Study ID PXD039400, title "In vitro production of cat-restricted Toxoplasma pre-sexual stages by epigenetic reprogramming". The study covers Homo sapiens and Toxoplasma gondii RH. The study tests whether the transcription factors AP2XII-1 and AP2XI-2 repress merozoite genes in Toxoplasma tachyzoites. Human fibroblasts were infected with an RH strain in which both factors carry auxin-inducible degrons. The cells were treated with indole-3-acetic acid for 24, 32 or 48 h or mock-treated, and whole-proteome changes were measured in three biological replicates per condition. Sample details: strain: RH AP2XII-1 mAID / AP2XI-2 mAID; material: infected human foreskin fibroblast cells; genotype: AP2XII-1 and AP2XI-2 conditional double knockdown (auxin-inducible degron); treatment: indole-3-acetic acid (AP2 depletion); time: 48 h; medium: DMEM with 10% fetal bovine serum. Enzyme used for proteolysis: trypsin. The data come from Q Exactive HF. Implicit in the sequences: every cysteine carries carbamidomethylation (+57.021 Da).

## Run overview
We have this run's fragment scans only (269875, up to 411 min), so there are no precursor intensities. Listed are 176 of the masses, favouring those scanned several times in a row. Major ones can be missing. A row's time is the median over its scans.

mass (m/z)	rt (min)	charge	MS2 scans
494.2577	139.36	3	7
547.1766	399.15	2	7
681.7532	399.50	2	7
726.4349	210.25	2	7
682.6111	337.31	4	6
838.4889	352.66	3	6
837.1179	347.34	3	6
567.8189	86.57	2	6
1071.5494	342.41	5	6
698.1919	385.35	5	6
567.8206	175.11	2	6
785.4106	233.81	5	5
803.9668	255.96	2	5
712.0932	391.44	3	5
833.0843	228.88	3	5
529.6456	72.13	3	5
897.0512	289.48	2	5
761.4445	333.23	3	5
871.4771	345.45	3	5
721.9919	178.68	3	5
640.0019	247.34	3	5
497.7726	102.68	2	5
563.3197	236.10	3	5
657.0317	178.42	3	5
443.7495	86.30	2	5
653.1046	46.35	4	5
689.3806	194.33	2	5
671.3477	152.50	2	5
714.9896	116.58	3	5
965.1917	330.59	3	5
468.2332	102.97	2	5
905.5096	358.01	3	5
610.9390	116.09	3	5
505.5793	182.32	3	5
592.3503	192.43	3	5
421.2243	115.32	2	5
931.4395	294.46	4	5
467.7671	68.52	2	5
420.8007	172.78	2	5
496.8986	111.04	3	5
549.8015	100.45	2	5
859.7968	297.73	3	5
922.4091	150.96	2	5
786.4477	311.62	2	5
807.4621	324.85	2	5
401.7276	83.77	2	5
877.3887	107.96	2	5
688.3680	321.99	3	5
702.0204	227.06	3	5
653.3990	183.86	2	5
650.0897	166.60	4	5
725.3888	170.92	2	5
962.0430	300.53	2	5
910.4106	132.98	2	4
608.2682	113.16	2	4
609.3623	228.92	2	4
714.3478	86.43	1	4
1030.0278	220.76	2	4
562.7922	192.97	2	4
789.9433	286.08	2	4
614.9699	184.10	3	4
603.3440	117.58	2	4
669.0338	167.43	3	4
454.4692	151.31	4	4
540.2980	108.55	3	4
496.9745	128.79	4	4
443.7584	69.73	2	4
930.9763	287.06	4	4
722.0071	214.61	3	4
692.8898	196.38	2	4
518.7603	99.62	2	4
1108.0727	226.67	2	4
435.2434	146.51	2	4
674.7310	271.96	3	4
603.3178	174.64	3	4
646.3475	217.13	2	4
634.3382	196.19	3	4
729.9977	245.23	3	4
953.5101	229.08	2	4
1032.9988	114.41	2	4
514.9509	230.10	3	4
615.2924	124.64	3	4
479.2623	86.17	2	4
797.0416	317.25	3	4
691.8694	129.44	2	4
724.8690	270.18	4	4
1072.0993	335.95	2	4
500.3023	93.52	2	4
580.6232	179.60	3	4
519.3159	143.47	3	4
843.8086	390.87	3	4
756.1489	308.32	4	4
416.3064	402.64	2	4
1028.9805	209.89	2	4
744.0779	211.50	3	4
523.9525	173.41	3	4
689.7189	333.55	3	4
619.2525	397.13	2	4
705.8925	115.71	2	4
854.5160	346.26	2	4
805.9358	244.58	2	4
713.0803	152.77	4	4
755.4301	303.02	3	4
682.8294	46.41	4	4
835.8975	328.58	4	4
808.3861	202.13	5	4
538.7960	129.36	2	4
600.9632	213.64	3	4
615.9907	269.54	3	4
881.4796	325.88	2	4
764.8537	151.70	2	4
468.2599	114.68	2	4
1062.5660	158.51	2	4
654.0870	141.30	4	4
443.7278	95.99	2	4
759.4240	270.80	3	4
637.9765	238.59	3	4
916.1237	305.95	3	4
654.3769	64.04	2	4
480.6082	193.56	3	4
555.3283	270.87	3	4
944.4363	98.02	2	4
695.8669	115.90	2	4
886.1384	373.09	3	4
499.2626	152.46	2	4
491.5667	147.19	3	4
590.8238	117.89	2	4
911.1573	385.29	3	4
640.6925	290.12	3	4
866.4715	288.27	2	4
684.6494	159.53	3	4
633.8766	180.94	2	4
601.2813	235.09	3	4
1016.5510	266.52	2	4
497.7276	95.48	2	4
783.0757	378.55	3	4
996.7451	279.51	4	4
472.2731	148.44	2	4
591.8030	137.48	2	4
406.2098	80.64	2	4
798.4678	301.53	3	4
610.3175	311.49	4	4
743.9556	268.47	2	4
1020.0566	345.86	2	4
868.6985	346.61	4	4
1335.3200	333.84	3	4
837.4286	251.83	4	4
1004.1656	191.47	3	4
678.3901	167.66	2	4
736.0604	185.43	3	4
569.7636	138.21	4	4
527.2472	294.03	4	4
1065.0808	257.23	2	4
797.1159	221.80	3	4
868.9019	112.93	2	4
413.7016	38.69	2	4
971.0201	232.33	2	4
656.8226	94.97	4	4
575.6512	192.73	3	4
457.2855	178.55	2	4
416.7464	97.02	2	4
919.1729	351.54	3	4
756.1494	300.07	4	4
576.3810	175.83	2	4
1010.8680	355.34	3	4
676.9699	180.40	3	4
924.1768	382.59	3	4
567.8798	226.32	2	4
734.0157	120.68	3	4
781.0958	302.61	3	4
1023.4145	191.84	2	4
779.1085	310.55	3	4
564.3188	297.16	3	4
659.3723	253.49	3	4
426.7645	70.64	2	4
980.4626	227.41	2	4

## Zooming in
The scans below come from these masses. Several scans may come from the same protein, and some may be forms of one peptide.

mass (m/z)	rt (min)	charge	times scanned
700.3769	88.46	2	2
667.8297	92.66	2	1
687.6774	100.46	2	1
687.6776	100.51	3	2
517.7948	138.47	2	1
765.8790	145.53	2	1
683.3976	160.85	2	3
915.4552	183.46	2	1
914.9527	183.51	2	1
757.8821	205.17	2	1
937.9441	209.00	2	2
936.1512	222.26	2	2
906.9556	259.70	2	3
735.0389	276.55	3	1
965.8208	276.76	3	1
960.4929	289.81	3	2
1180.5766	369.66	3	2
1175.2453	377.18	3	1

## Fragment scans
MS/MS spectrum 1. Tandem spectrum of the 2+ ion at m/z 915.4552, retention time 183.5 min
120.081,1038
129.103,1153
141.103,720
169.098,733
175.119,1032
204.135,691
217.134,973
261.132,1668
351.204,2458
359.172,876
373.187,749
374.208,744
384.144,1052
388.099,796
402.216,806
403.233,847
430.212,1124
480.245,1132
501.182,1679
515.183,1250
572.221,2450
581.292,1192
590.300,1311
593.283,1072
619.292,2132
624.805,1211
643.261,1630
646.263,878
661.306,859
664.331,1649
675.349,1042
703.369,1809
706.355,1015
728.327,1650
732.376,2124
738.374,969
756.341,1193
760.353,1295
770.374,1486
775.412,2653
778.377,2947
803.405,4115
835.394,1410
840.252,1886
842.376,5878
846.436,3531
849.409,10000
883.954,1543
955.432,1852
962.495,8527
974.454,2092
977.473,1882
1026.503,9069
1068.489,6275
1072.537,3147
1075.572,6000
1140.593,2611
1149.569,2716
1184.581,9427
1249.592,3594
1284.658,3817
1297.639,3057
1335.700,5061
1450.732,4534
First choice: APFGGPYLLANM(+15.99)TEFGK at M+1
Confidence in the match: 99%
Alternatives: none
Marked peaks:
- 204.135: y2
- 351.204: y3
- 480.245: y4
- 581.292: y5
- 728.327: y6
- 842.376: y7
- 1026.503: y9
- 169.098: b2
- 373.187: b4
- 430.212: b5
- 803.405: b8
- 129.103: y1-H2O
- 664.331: y6-CH4SO
- 778.377: y7-CH4SO
- 849.409: y8-CH4SO
- 962.495: y9-CH4SO
- 1335.700: y12-CH4SO
- 141.103: a2
- 402.216: a5
- 775.412: a8
- 120.081: imm. F

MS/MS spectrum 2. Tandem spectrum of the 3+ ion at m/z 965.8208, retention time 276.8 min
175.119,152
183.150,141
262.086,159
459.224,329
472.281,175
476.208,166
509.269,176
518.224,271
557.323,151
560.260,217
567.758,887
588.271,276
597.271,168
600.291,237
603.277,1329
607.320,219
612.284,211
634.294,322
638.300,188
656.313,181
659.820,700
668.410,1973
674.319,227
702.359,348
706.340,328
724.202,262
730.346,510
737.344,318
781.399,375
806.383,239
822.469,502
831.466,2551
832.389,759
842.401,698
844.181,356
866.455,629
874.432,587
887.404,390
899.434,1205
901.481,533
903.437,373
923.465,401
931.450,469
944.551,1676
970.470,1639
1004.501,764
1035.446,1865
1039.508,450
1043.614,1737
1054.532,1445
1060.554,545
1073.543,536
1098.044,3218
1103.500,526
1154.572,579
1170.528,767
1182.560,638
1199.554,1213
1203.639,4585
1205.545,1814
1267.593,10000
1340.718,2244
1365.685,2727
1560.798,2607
First choice: TPIM(+15.99)ELSTFEGLGYHCVIYPVSPLR
Confidence in the match: 99%
Alternatives: none
Marked peaks:
- 175.119: y1
- 472.281: y4
- 668.410: y6
- 831.466: y7
- 944.551: y8
- 1043.614: y9
- 1203.639: y10
- 1340.718: y11
- 1560.798: y13
- 1054.532: y18^2
- 1098.044: y19^2
- 1154.572: y20^2
- 459.224: b4
- 588.271: b5
Likely interfering peptide: NM(+15.99)ITGTSQADVALLVVPAEAGGFEGAFSK/3 at m/z 966.16, with b2 262.086, y5 509.269, y8 842.401, y12 1170.528, b12 1205.545, y13 1267.593

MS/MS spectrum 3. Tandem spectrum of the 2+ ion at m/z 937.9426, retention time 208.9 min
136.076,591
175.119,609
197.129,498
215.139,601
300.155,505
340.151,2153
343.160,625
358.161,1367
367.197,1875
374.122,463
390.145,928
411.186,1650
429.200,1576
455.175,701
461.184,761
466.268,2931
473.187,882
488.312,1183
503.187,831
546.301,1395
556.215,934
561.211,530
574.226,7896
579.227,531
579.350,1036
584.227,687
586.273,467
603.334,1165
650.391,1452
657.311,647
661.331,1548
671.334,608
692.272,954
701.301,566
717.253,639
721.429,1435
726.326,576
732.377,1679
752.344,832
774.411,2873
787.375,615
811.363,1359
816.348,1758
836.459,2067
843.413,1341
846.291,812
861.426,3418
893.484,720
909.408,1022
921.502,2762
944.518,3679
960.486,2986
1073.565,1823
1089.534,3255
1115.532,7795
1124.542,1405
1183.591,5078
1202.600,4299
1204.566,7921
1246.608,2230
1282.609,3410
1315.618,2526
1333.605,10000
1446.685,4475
First choice: ELDALEDEVEEDVLEK
Confidence in the match: 99%
Alternatives: none
Marked peaks:
- 488.312: y4
- 603.334: y5
- 732.377: y6
- 861.426: y7
- 960.486: y8
- 1089.534: y9
- 1204.566: y10
- 1333.605: y11
- 1446.685: y12
- 358.161: b3
- 429.200: b4
- 671.334: b6
- 843.413: y7-H2O
- 340.151: b3-H2O
- 411.186: b4-H2O
- 215.139: a2
- 300.155: int(LDA)
- 374.122: int(EDE)
- 473.187: int(EDEV)

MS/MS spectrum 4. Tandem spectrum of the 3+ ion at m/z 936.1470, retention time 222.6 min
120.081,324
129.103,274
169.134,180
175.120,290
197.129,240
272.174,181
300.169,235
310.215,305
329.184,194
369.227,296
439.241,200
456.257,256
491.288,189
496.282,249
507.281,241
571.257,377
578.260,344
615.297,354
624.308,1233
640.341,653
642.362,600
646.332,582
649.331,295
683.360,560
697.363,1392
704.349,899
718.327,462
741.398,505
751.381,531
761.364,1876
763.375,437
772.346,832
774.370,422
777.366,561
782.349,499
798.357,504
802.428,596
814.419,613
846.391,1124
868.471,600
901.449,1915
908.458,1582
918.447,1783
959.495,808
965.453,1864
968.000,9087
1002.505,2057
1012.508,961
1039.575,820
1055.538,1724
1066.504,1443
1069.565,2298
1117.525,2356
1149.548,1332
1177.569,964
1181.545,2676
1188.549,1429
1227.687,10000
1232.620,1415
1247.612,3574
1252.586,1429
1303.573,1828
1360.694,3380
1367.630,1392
First choice: VISQAASVTSLPVLADADTGFGGPEM(+15.99)VR at M+2
Confidence in the match: 90%
Alternatives: none
Marked peaks:
- 175.120: y1
- 704.349: y6
- 761.364: y7
- 965.453: y9
- 1066.504: y10
- 1181.545: y11
- 1252.586: y12
- 697.363: y7-CH4SO
- 1002.505: y10-CH4SO
- 640.341: b7-NH3
- 1039.575: b11-H2O
- 120.081: imm. F

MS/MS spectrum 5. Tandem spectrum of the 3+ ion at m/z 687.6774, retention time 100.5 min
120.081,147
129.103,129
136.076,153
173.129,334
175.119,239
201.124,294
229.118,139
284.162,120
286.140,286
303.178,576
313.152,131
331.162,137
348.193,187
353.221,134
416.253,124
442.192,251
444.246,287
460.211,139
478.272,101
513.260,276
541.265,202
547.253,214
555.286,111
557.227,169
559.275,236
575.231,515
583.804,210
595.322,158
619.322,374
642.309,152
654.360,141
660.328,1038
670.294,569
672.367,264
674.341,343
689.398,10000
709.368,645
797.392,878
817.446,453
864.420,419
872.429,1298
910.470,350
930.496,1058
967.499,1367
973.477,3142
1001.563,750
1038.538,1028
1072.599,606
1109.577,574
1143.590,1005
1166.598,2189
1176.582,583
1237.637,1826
First choice: TVFAYNQAGAAGLHIEDQR
Confidence in the match: 99%
Alternatives: none
Marked peaks:
- 175.119: y1
- 303.178: y2
- 547.253: y4
- 660.328: y5
- 797.392: y6
- 910.470: y7
- 967.499: y8
- 1038.538: y9
- 1109.577: y10
- 555.286: y10^2
- 1166.598: y11
- 583.804: y11^2
- 1237.637: y12
- 619.322: y12^2
- 201.124: b2
- 348.193: b3
- 642.309: y5-H2O
- 674.341: y13-H2O^2
- 173.129: a2
- 120.081: imm. F
- 136.076: imm. Y

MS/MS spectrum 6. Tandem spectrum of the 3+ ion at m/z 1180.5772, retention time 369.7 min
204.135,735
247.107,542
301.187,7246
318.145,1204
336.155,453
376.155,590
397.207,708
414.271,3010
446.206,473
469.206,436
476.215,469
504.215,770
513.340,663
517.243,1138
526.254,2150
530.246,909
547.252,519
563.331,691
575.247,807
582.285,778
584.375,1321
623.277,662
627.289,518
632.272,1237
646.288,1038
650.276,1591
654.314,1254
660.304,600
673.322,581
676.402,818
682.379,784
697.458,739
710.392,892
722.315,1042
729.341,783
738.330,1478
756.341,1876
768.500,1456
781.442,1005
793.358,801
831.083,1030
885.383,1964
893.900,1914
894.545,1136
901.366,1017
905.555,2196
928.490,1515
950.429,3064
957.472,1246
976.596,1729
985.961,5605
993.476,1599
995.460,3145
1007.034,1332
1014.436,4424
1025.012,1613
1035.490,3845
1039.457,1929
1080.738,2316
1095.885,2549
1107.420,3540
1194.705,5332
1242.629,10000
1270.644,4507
First choice: YTAAGADM(+15.99)LFPEGLETEEEFQAFAHALAVLPGK
Confidence in the match: 90%
Alternatives: none
Marked peaks:
- 204.135: y2
- 301.187: y3
- 414.271: y4
- 513.340: y5
- 584.375: y6
- 697.458: y7
- 768.500: y8
- 905.555: y9
- 976.596: y10
- 1194.705: y12
- 336.155: b3
- 650.276: b7
- 247.107: b2-H2O
- 318.145: b3-H2O
- 446.206: b5-H2O
- 517.243: b6-H2O
- 632.272: b7-H2O
- 1039.457: b10-H2O
- 376.155: int(DM(+15.99)L)
- 397.207: int(PEGL)
- 476.215: int(EFQA)
- 526.254: int(PEGLE)

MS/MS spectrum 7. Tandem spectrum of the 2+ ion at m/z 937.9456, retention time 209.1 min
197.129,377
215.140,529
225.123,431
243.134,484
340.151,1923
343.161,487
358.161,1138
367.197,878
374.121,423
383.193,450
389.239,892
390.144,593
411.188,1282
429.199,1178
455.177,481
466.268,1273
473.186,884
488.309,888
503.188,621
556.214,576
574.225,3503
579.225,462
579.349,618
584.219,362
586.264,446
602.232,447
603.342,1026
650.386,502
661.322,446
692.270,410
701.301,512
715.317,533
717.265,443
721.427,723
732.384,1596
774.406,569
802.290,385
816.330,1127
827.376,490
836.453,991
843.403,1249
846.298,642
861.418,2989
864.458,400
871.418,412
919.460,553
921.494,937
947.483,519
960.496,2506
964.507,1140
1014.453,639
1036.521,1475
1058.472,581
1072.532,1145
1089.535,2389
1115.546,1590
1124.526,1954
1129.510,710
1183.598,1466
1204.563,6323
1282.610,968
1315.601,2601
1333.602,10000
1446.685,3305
Same precursor as scan 3 and at about the same time. Recurring here: scan 3's y5, y6, y7, y8, y9, y10, y11 and y12.
First choice: ELDALEDEVEEDVLEK
Confidence in the match: 99%
Alternatives: none
Marked peaks:
- 389.239: y3
- 488.309: y4
- 603.342: y5
- 732.384: y6
- 861.418: y7
- 960.496: y8
- 1089.535: y9
- 1204.563: y10
- 1333.602: y11
- 1446.685: y12
- 243.134: b2
- 358.161: b3
- 429.199: b4
- 1014.453: b9
- 843.403: y7-H2O
- 1315.601: y11-H2O
- 225.123: b2-H2O
- 340.151: b3-H2O
- 411.188: b4-H2O
- 215.140: a2
- 374.121: int(EDE)
- 473.186: int(EDEV)

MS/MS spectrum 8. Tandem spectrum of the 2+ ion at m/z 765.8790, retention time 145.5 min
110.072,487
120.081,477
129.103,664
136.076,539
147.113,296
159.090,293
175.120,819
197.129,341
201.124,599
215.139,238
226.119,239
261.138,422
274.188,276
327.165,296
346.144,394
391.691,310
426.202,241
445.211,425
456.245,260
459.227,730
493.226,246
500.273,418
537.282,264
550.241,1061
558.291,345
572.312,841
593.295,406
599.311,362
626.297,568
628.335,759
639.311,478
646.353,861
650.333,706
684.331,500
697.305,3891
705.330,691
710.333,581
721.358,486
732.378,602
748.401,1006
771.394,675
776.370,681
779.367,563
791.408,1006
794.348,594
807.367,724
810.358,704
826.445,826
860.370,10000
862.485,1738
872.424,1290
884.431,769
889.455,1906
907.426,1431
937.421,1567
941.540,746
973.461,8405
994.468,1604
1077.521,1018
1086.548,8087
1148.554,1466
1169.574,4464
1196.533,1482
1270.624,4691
First choice: VPTM(+15.99)LLYFGGTCR
Confidence in the match: 99%
Alternatives: none
Marked peaks:
- 175.120: y1
- 493.226: y4
- 550.241: y5
- 697.305: y6
- 860.370: y7
- 973.461: y8
- 1086.548: y9
- 197.129: b2
- 445.211: b4
- 558.291: b5
- 1169.574: y10-CH4SO
- 1270.624: y11-CH4SO
- 346.144: int(PTM(+15.99))
- 459.227: int(PTM(+15.99)L)
- 572.312: int(PTM(+15.99)LL)
- 120.081: imm. F
- 136.076: imm. Y

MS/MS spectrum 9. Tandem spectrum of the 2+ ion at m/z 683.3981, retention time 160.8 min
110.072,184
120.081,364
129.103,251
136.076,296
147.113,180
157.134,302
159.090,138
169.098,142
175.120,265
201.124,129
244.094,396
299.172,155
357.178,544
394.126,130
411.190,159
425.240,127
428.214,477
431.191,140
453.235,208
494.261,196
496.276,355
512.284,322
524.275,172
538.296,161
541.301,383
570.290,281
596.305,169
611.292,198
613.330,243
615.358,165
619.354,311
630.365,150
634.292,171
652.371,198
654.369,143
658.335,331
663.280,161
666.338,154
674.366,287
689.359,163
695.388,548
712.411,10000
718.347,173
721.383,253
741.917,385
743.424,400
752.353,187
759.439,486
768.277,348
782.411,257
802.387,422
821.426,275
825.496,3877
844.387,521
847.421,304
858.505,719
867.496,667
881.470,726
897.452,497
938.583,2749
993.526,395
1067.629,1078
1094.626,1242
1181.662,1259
First choice: ALNELLPQLAQR
Confidence in the match: 99%
Alternatives: none
Marked peaks:
- 175.120: y1
- 615.358: y5
- 712.411: y6
- 825.496: y7
- 938.583: y8
- 1067.629: y9
- 1181.662: y10
- 299.172: b3
- 428.214: b4
- 541.301: b5
- 695.388: y6-NH3
- 411.190: b4-NH3
- 524.275: b5-NH3
- 157.134: a2
- 244.094: int(NE)
- 357.178: int(LNE)
- 538.296: int(PQLAQ)

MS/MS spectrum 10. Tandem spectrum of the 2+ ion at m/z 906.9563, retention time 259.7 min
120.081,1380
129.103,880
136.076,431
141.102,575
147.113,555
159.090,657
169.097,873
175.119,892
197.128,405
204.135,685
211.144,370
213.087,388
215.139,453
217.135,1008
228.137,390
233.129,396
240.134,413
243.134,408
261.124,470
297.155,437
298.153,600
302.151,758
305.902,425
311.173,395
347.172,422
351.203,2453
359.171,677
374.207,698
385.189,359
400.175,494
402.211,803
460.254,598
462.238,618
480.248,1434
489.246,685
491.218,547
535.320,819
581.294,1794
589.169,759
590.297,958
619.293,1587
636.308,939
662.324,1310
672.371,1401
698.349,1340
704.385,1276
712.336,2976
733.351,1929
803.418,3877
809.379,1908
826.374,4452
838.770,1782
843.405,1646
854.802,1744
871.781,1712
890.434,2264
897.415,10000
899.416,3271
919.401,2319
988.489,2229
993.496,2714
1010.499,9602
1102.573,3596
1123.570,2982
First choice: APFGGPYLLANMTEFGK
Confidence in the match: 99%
Alternatives: none
Marked peaks:
- 147.113: y1
- 204.135: y2
- 351.203: y3
- 480.248: y4
- 581.294: y5
- 712.336: y6
- 826.374: y7
- 897.415: y8
- 1010.499: y9
- 1123.570: y10
- 169.097: b2
- 803.418: b8
- 129.103: y1-H2O
- 462.238: y4-H2O
- 298.153: b3-H2O
- 141.102: a2
- 233.129: int(PY-CO)
- 261.124: int(PY)
- 302.151: int(PFG)
- 359.171: int(PFGG)
- 374.207: int(PYL)
- 619.293: int(PFGGPY)
- 672.371: int(PYLLAN)
- 120.081: imm. F
- 136.076: imm. Y

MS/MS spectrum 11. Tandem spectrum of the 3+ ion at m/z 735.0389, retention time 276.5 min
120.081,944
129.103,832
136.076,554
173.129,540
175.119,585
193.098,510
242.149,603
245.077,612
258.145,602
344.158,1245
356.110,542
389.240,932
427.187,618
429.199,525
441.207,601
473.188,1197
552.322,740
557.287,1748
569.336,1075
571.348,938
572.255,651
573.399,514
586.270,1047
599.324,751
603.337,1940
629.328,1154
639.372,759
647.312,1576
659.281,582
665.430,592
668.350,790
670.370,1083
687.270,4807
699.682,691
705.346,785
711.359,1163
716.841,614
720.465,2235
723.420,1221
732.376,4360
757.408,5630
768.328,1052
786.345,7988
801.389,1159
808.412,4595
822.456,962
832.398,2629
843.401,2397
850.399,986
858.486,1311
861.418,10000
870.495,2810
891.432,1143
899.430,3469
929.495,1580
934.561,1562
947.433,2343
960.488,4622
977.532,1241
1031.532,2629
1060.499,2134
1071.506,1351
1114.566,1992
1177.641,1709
Relative to scan 7, the neutral mass is about 328.22 Da heavier. The peaks in common include scan 7's y3, y5, y6, y7 and y8. Shifted by that mass: that scan's b2 to 571.348 (b5 here), b4 to 757.408 (b7 here).
First choice: SLKELDALEDEVEEDVLEK
Confidence in the match: 99%
Alternatives: none
Marked peaks:
- 389.240: y3
- 603.337: y5
- 732.376: y6
- 861.418: y7
- 960.488: y8
- 571.348: b5
- 757.408: b7
- 870.495: b8
- 1114.566: b10
- 129.103: y1-H2O
- 258.145: y2-H2O
- 843.401: y7-H2O
- 899.430: b16-NH3^2
- 173.129: a2
- 429.199: int(ELDA)
- 473.188: int(EDEV)

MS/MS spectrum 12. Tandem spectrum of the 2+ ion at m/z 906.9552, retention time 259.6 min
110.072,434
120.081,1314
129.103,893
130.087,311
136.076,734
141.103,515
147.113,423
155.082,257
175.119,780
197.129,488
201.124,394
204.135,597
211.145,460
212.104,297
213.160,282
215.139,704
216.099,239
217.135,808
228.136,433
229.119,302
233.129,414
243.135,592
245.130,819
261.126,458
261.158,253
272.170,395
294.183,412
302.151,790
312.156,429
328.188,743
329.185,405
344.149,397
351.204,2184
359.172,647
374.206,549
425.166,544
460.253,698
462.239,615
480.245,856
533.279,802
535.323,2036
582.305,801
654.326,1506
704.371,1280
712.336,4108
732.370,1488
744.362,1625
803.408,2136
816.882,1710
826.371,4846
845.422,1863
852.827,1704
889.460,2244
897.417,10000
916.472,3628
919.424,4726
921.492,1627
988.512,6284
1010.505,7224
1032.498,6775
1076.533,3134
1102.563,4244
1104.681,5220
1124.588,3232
Same precursor as scan 10 and at about the same time. The peaks in common include scan 10's y1, y2, y3, y4, y6, y7, y8 and y9.
First choice: APFGGPYLLANMTEFGK
Confidence in the match: 99%
Alternatives: none
Marked peaks:
- 147.113: y1
- 204.135: y2
- 351.204: y3
- 480.245: y4
- 712.336: y6
- 826.371: y7
- 897.417: y8
- 1010.505: y9
- 803.408: b8
- 129.103: y1-H2O
- 130.087: y1-NH3
- 462.239: y4-H2O
- 141.103: a2
- 212.104: int(GGP)
- 302.151: int(PFG)
- 359.172: int(PFGG)
- 374.206: int(PYL)
- 120.081: imm. F
- 136.076: imm. Y

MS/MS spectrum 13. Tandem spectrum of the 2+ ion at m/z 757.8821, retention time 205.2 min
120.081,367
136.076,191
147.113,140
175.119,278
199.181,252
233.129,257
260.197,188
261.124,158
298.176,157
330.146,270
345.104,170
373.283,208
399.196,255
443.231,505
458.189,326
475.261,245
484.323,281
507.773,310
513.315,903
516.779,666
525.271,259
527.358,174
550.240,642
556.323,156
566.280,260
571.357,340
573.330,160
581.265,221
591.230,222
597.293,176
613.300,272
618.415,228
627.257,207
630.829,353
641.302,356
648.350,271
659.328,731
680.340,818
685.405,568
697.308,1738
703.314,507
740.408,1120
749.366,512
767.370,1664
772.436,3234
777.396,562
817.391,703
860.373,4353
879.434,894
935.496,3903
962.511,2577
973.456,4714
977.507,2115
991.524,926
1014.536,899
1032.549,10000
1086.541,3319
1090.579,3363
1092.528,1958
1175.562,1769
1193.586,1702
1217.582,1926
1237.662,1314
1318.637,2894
Against scan 8, the neutral mass is about 15.99 Da lighter. The peaks in common include scan 8's y1, y5, y6, y7, y8 and y9.
First choice: VPTMLLYFGGTCR
Confidence in the match: 99%
Alternatives: none
Marked peaks:
- 175.119: y1
- 550.240: y5
- 697.308: y6
- 860.373: y7
- 973.456: y8
- 1086.541: y9
- 1217.582: y10
- 1318.637: y11
- 298.176: b3
- 749.366: parent-NH3^2
- 330.146: int(PTM)
- 443.231: int(PTML)
- 120.081: imm. F
- 136.076: imm. Y

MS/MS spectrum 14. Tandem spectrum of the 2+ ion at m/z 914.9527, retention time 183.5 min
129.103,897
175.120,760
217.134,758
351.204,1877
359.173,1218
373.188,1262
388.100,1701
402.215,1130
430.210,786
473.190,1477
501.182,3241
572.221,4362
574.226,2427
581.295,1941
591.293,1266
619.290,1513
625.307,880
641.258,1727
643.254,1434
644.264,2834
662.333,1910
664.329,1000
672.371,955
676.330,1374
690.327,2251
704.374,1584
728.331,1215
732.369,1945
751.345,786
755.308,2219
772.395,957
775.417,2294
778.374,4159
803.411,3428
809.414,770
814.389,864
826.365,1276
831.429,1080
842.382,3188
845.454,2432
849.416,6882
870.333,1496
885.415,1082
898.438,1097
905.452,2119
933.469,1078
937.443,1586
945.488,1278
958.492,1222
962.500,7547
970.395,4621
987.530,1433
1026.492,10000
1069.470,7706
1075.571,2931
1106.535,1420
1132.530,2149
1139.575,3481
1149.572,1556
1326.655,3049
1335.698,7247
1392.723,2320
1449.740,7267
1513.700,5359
Compared with scan 10, the neutral mass is about 15.99 Da heavier. The peaks in common include scan 10's b8, y3 and y5. Shifted by that mass: scan 10's y6 to 728.331, y9 to 1026.492, y10 to 1139.575.
First choice: APFGGPYLLANM(+15.99)TEFGK
Confidence in the match: 99%
Alternatives: none
Marked peaks:
- 351.204: y3
- 581.295: y5
- 728.331: y6
- 1026.492: y9
- 1139.575: y10
- 373.188: b4
- 430.210: b5
- 690.327: b7
- 803.411: b8
- 987.530: b10
- 129.103: y1-H2O
- 664.329: y6-CH4SO
- 778.374: y7-CH4SO
- 849.416: y8-CH4SO
- 962.500: y9-CH4SO
- 1335.698: y12-CH4SO
- 1392.723: y13-CH4SO
- 1449.740: y14-CH4SO
- 402.215: a5
- 662.333: a7
- 775.417: a8

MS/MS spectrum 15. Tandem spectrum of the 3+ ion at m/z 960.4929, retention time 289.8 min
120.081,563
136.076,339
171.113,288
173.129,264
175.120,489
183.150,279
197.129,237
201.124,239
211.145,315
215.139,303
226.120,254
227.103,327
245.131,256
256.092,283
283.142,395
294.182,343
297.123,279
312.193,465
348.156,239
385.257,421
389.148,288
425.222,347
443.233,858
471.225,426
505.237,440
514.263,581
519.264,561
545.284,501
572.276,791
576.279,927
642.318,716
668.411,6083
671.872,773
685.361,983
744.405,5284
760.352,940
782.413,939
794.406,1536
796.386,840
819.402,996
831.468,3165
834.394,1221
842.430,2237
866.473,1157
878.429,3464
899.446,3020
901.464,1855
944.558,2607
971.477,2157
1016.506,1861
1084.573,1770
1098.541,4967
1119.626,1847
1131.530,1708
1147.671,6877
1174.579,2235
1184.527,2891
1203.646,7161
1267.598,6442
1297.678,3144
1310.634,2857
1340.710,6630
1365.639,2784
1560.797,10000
Against scan 2, this peptide measures about 15.98 Da lighter. Shared peaks include scan 2's y1, y6, y7, y8, y10, y11 and y13. Moved by the same mass: that scan's b4 to 443.233, b5 to 572.276.
First choice: TPIMELSTFEGLGYHCVIYPVSPLR
Confidence in the match: 98%
Alternatives: none
Marked peaks:
- 175.120: y1
- 385.257: y3
- 668.411: y6
- 831.468: y7
- 944.558: y8
- 1203.646: y10
- 1340.710: y11
- 1560.797: y13
- 312.193: b3
- 443.233: b4
- 572.276: b5
- 685.361: b6
- 294.182: b3-H2O
- 425.222: b4-H2O
- 1131.530: b10-H2O
- 171.113: a2
- 471.225: int(PIME)
- 120.081: imm. F
- 136.076: imm. Y

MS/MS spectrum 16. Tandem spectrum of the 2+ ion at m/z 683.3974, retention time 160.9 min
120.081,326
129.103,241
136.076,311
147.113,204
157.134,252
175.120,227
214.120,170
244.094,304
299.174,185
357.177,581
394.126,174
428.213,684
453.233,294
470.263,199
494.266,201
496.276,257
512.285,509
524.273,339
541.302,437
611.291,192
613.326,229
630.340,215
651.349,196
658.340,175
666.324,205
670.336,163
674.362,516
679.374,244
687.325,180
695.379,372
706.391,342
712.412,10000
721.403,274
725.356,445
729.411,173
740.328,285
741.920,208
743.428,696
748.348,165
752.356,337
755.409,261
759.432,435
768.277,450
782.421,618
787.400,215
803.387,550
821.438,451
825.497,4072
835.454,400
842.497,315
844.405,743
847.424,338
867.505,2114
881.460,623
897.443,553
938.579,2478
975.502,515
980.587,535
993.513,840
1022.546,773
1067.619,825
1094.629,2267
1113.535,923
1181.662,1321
Same precursor as scan 9 and at about the same time. Recurring here: scan 9's b4, b5, y1, y6, y7, y8, y9 and y10.
First choice: ALNELLPQLAQR
Confidence in the match: 99%
Alternatives: none
Marked peaks:
- 175.120: y1
- 712.412: y6
- 825.497: y7
- 938.579: y8
- 1067.619: y9
- 1181.662: y10
- 299.174: b3
- 428.213: b4
- 541.302: b5
- 470.263: y4-NH3
- 695.379: y6-NH3
- 524.273: b5-NH3
- 157.134: a2
- 244.094: int(NE)
- 357.177: int(LNE)
Likely interfering peptide: VNFDDYTVNLGGLKDHIK/3 at m/z 683.36, with y1 147.113, b2 214.120, y4 512.285, y8 867.505, y9 980.587, y10 1094.629

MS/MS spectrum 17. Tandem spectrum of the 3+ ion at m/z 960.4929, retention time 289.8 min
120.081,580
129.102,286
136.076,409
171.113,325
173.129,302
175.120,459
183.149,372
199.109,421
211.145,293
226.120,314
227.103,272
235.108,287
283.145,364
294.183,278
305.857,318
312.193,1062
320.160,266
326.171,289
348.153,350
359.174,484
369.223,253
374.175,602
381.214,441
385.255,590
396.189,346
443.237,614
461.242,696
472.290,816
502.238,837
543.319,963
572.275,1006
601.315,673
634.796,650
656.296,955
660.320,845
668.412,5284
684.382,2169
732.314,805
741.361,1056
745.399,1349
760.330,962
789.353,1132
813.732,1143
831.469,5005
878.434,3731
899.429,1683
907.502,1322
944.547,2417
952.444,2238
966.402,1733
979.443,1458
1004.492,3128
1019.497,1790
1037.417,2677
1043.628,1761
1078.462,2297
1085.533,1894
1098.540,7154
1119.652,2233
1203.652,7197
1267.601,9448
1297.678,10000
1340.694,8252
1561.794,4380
Same precursor as scan 15 and at about the same time. The peaks in common include that scan's b5, y1, y3, y6, y7, y8, y10 and y11.
First choice: TPIMELSTFEGLGYHCVIYPVSPLR
Confidence in the match: 99%
Alternatives: none
Marked peaks:
- 175.120: y1
- 385.255: y3
- 472.290: y4
- 668.412: y6
- 831.469: y7
- 944.547: y8
- 1043.628: y9
- 1203.652: y10
- 1340.694: y11
- 199.109: b2
- 312.193: b3
- 443.237: b4
- 572.275: b5
- 294.183: b3-H2O
- 171.113: a2
- 374.175: int(IME)
- 120.081: imm. F
- 136.076: imm. Y
Likely interfering peptide: NMITGTSQADVALLVVPAEAGGFEGAFSK/3 at m/z 960.82, with b3 359.174, y3 381.214, y9 899.429, y13 1267.601

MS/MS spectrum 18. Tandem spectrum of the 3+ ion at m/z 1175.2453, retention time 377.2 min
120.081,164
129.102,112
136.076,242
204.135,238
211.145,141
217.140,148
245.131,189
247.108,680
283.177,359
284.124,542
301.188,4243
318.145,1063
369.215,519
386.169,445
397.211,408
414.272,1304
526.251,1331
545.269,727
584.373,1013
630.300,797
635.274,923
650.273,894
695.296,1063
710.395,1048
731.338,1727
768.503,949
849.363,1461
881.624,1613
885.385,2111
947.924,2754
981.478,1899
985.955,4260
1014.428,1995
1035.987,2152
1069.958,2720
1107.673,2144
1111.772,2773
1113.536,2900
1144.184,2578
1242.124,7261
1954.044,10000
Against scan 6, this peptide measures about 16.00 Da lighter. The peaks in common include that scan's b7, y2, y3, y4, y6 and y8.
First choice: YTAAGADMLFPEGLETEEEFQAFAHALAVLPGK
Confidence in the match: 60%
Alternatives: none
Marked peaks:
- 204.135: y2
- 301.188: y3
- 414.272: y4
- 584.373: y6
- 768.503: y8
- 1242.124: y23^2
- 650.273: b7
- 129.102: y1-H2O
- 283.177: y3-H2O
- 247.108: b2-H2O
- 318.145: b3-H2O
- 284.124: int(PEG)
- 397.211: int(PEGL)
- 526.251: int(PEGLE)
- 120.081: imm. F
- 136.076: imm. Y

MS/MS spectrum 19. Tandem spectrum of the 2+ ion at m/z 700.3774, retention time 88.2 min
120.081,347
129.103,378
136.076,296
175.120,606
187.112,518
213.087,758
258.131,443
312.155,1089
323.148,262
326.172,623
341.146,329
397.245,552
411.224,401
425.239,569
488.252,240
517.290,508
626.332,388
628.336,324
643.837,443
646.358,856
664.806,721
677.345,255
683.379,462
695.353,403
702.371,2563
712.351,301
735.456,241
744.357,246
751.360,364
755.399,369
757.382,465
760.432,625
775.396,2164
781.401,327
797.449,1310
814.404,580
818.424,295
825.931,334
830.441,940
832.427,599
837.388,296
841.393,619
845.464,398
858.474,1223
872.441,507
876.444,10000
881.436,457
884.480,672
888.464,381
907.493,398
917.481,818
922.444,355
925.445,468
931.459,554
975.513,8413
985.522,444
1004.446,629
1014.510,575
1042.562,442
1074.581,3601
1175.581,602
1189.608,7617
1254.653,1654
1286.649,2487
First choice: LPDVVTEEQLTR
Confidence in the match: 99%
Alternatives: none
Marked peaks:
- 175.120: y1
- 646.358: y5
- 775.396: y6
- 876.444: y7
- 975.513: y8
- 1074.581: y9
- 1189.608: y10
- 643.837: y11^2
- 326.172: b3
- 425.239: b4
- 757.382: y6-H2O
- 397.245: a4
- 213.087: int(PD)
- 312.155: int(PDV)
- 411.224: int(PDVV)

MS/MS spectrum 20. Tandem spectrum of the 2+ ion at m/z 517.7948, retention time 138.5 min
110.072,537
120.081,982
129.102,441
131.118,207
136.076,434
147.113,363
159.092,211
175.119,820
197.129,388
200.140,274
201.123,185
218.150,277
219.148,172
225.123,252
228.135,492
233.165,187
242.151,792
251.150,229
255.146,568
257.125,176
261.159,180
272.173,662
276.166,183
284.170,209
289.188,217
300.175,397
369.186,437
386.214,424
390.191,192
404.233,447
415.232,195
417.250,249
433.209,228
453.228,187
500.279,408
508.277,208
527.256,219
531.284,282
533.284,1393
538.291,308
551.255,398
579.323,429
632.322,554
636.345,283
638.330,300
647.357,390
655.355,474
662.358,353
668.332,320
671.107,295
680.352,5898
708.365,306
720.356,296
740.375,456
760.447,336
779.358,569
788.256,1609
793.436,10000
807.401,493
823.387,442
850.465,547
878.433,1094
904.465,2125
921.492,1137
First choice: LQIFFNPR
Confidence in the match: 99%
Alternatives: none
Marked peaks:
- 175.119: y1
- 272.173: y2
- 386.214: y3
- 533.284: y4
- 680.352: y5
- 793.436: y6
- 921.492: y7
- 242.151: b2
- 255.146: y2-NH3
- 369.186: y3-NH3
- 904.465: y7-NH3
- 225.123: b2-NH3
- 233.165: int(IF-CO)
- 261.159: int(IF)
- 120.081: imm. F

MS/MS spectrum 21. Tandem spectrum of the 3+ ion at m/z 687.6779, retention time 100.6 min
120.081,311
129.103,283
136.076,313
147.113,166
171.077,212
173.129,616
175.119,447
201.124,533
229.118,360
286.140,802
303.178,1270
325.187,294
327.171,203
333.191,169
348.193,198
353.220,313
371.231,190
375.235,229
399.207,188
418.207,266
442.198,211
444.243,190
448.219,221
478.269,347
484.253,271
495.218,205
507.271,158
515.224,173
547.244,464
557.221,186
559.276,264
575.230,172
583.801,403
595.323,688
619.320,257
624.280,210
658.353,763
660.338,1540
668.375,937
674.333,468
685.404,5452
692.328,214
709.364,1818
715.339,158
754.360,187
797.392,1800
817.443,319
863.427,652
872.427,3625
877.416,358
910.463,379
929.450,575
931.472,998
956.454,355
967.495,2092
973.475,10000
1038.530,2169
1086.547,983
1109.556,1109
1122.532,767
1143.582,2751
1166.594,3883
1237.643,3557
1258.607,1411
Same precursor as scan 5 and at about the same time. Shared peaks include scan 5's y5, y6, y8, y9, y11, y11^2, y12 and y12^2.
First choice: TVFAYNQAGAAGLHIEDQR
Confidence in the match: 99%
Alternatives: none
Marked peaks:
- 175.119: y1
- 303.178: y2
- 418.207: y3
- 547.244: y4
- 660.338: y5
- 797.392: y6
- 967.495: y8
- 484.253: y8^2
- 1038.530: y9
- 1166.594: y11
- 583.801: y11^2
- 1237.643: y12
- 619.320: y12^2
- 201.124: b2
- 348.193: b3
- 877.416: b8-H2O
- 173.129: a2
- 495.218: int(HIED)
- 120.081: imm. F
- 136.076: imm. Y

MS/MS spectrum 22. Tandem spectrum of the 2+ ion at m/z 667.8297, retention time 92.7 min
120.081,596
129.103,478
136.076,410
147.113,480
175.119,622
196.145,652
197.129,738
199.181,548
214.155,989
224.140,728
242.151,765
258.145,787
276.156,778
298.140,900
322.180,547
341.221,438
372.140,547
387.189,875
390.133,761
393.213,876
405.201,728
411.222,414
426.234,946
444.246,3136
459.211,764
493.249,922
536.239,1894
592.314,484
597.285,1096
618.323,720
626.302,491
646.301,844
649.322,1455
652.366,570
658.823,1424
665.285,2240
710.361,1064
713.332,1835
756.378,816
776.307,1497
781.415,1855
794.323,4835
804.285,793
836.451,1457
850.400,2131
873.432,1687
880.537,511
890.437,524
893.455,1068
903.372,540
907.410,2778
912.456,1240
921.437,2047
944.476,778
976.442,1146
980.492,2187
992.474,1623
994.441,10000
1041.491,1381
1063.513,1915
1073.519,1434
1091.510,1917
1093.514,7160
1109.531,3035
First choice: QLVSIEEMEEK
Confidence in the match: 99%
Alternatives: none
Marked peaks:
- 147.113: y1
- 276.156: y2
- 405.201: y3
- 536.239: y4
- 665.285: y5
- 794.323: y6
- 907.410: y7
- 994.441: y8
- 1093.514: y9
- 242.151: b2
- 341.221: b3
- 129.103: y1-H2O
- 258.145: y2-H2O
- 387.189: y3-H2O
- 776.307: y6-H2O
- 976.442: y8-H2O
- 224.140: b2-H2O
- 411.222: b4-NH3
- 652.366: b6-H2O
- 781.415: b7-H2O
- 912.456: b8-H2O
- 1041.491: b9-H2O
- 214.155: a2
- 658.823: parent-H2O^2
- 390.133: int(EEM)
- 459.211: int(SIEE)
Likely interfering peptide: ILESGPFVSCVK/2 at m/z 668.35, with y4 493.249, y5 592.314, y8 893.455, y9 980.492, y10 1109.531

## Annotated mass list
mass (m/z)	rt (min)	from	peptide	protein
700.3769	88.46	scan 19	LPDVVTEEQLTR	Phosducin-like protein (B6KGP5)
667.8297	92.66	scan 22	QLVSIEEMEEK	Carboxyvinyl-carboxyphosphonate phosphorylmutase (V5B008)
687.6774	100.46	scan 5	TVFAYNQAGAAGLHIEDQR	Carboxyvinyl-carboxyphosphonate phosphorylmutase (V5B008)
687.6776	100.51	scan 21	TVFAYNQAGAAGLHIEDQR	Carboxyvinyl-carboxyphosphonate phosphorylmutase (V5B008)
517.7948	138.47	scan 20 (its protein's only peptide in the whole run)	LQIFFNPR	MIZ zinc finger protein, putative (A0A0F7UXM6) (rests on one peptide)
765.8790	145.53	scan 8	VPTM(+15.99)LLYFGGTCR	Phosducin-like protein (B6KGP5)
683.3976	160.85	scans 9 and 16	ALNELLPQLAQR	Phosducin-like protein (B6KGP5)
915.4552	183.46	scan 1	APFGGPYLLANM(+15.99)TEFGK at M+1	Carboxyvinyl-carboxyphosphonate phosphorylmutase (V5B008)
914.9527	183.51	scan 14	APFGGPYLLANM(+15.99)TEFGK	Carboxyvinyl-carboxyphosphonate phosphorylmutase (V5B008)
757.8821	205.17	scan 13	VPTMLLYFGGTCR	Phosducin-like protein (B6KGP5)
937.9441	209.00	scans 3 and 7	ELDALEDEVEEDVLEK	Phosducin-like protein (B6KGP5)
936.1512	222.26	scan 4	VISQAASVTSLPVLADADTGFGGPEM(+15.99)VR at M+2	Carboxyvinyl-carboxyphosphonate phosphorylmutase (V5B008)
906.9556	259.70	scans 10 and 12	APFGGPYLLANMTEFGK	Carboxyvinyl-carboxyphosphonate phosphorylmutase (V5B008)
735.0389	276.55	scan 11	SLKELDALEDEVEEDVLEK	Phosducin-like protein (B6KGP5)
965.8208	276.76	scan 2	TPIM(+15.99)ELSTFEGLGYHCVIYPVSPLR	Carboxyvinyl-carboxyphosphonate phosphorylmutase (V5B008)
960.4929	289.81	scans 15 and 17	TPIMELSTFEGLGYHCVIYPVSPLR	Carboxyvinyl-carboxyphosphonate phosphorylmutase (V5B008)
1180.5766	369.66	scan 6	YTAAGADM(+15.99)LFPEGLETEEEFQAFAHALAVLPGK	Carboxyvinyl-carboxyphosphonate phosphorylmutase (V5B008)
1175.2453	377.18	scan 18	YTAAGADMLFPEGLETEEEFQAFAHALAVLPGK (uncertain)	Carboxyvinyl-carboxyphosphonate phosphorylmutase (V5B008), if the peptide is right

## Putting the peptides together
- Scans 1, 2, 4, 5, 6, 10, 12, 14, 15, 17, 21 and 22: 6 peptides of Carboxyvinyl-carboxyphosphonate phosphorylmutase (TGVEG_293810, V5B008, Toxoplasma gondii). These scans cover residues 124-151, 153-171, 183-193 and 233-307 of its 369 residues. Scan 18 may belong here too.
- Scans 3, 7, 8, 9, 11, 13, 16 and 19: 5 peptides of Phosducin-like protein (BN1205_005700, B6KGP5, Toxoplasma gondii). These scans cover residues 26-37, 53-71, 172-183 and 206-218 of its 318 residues.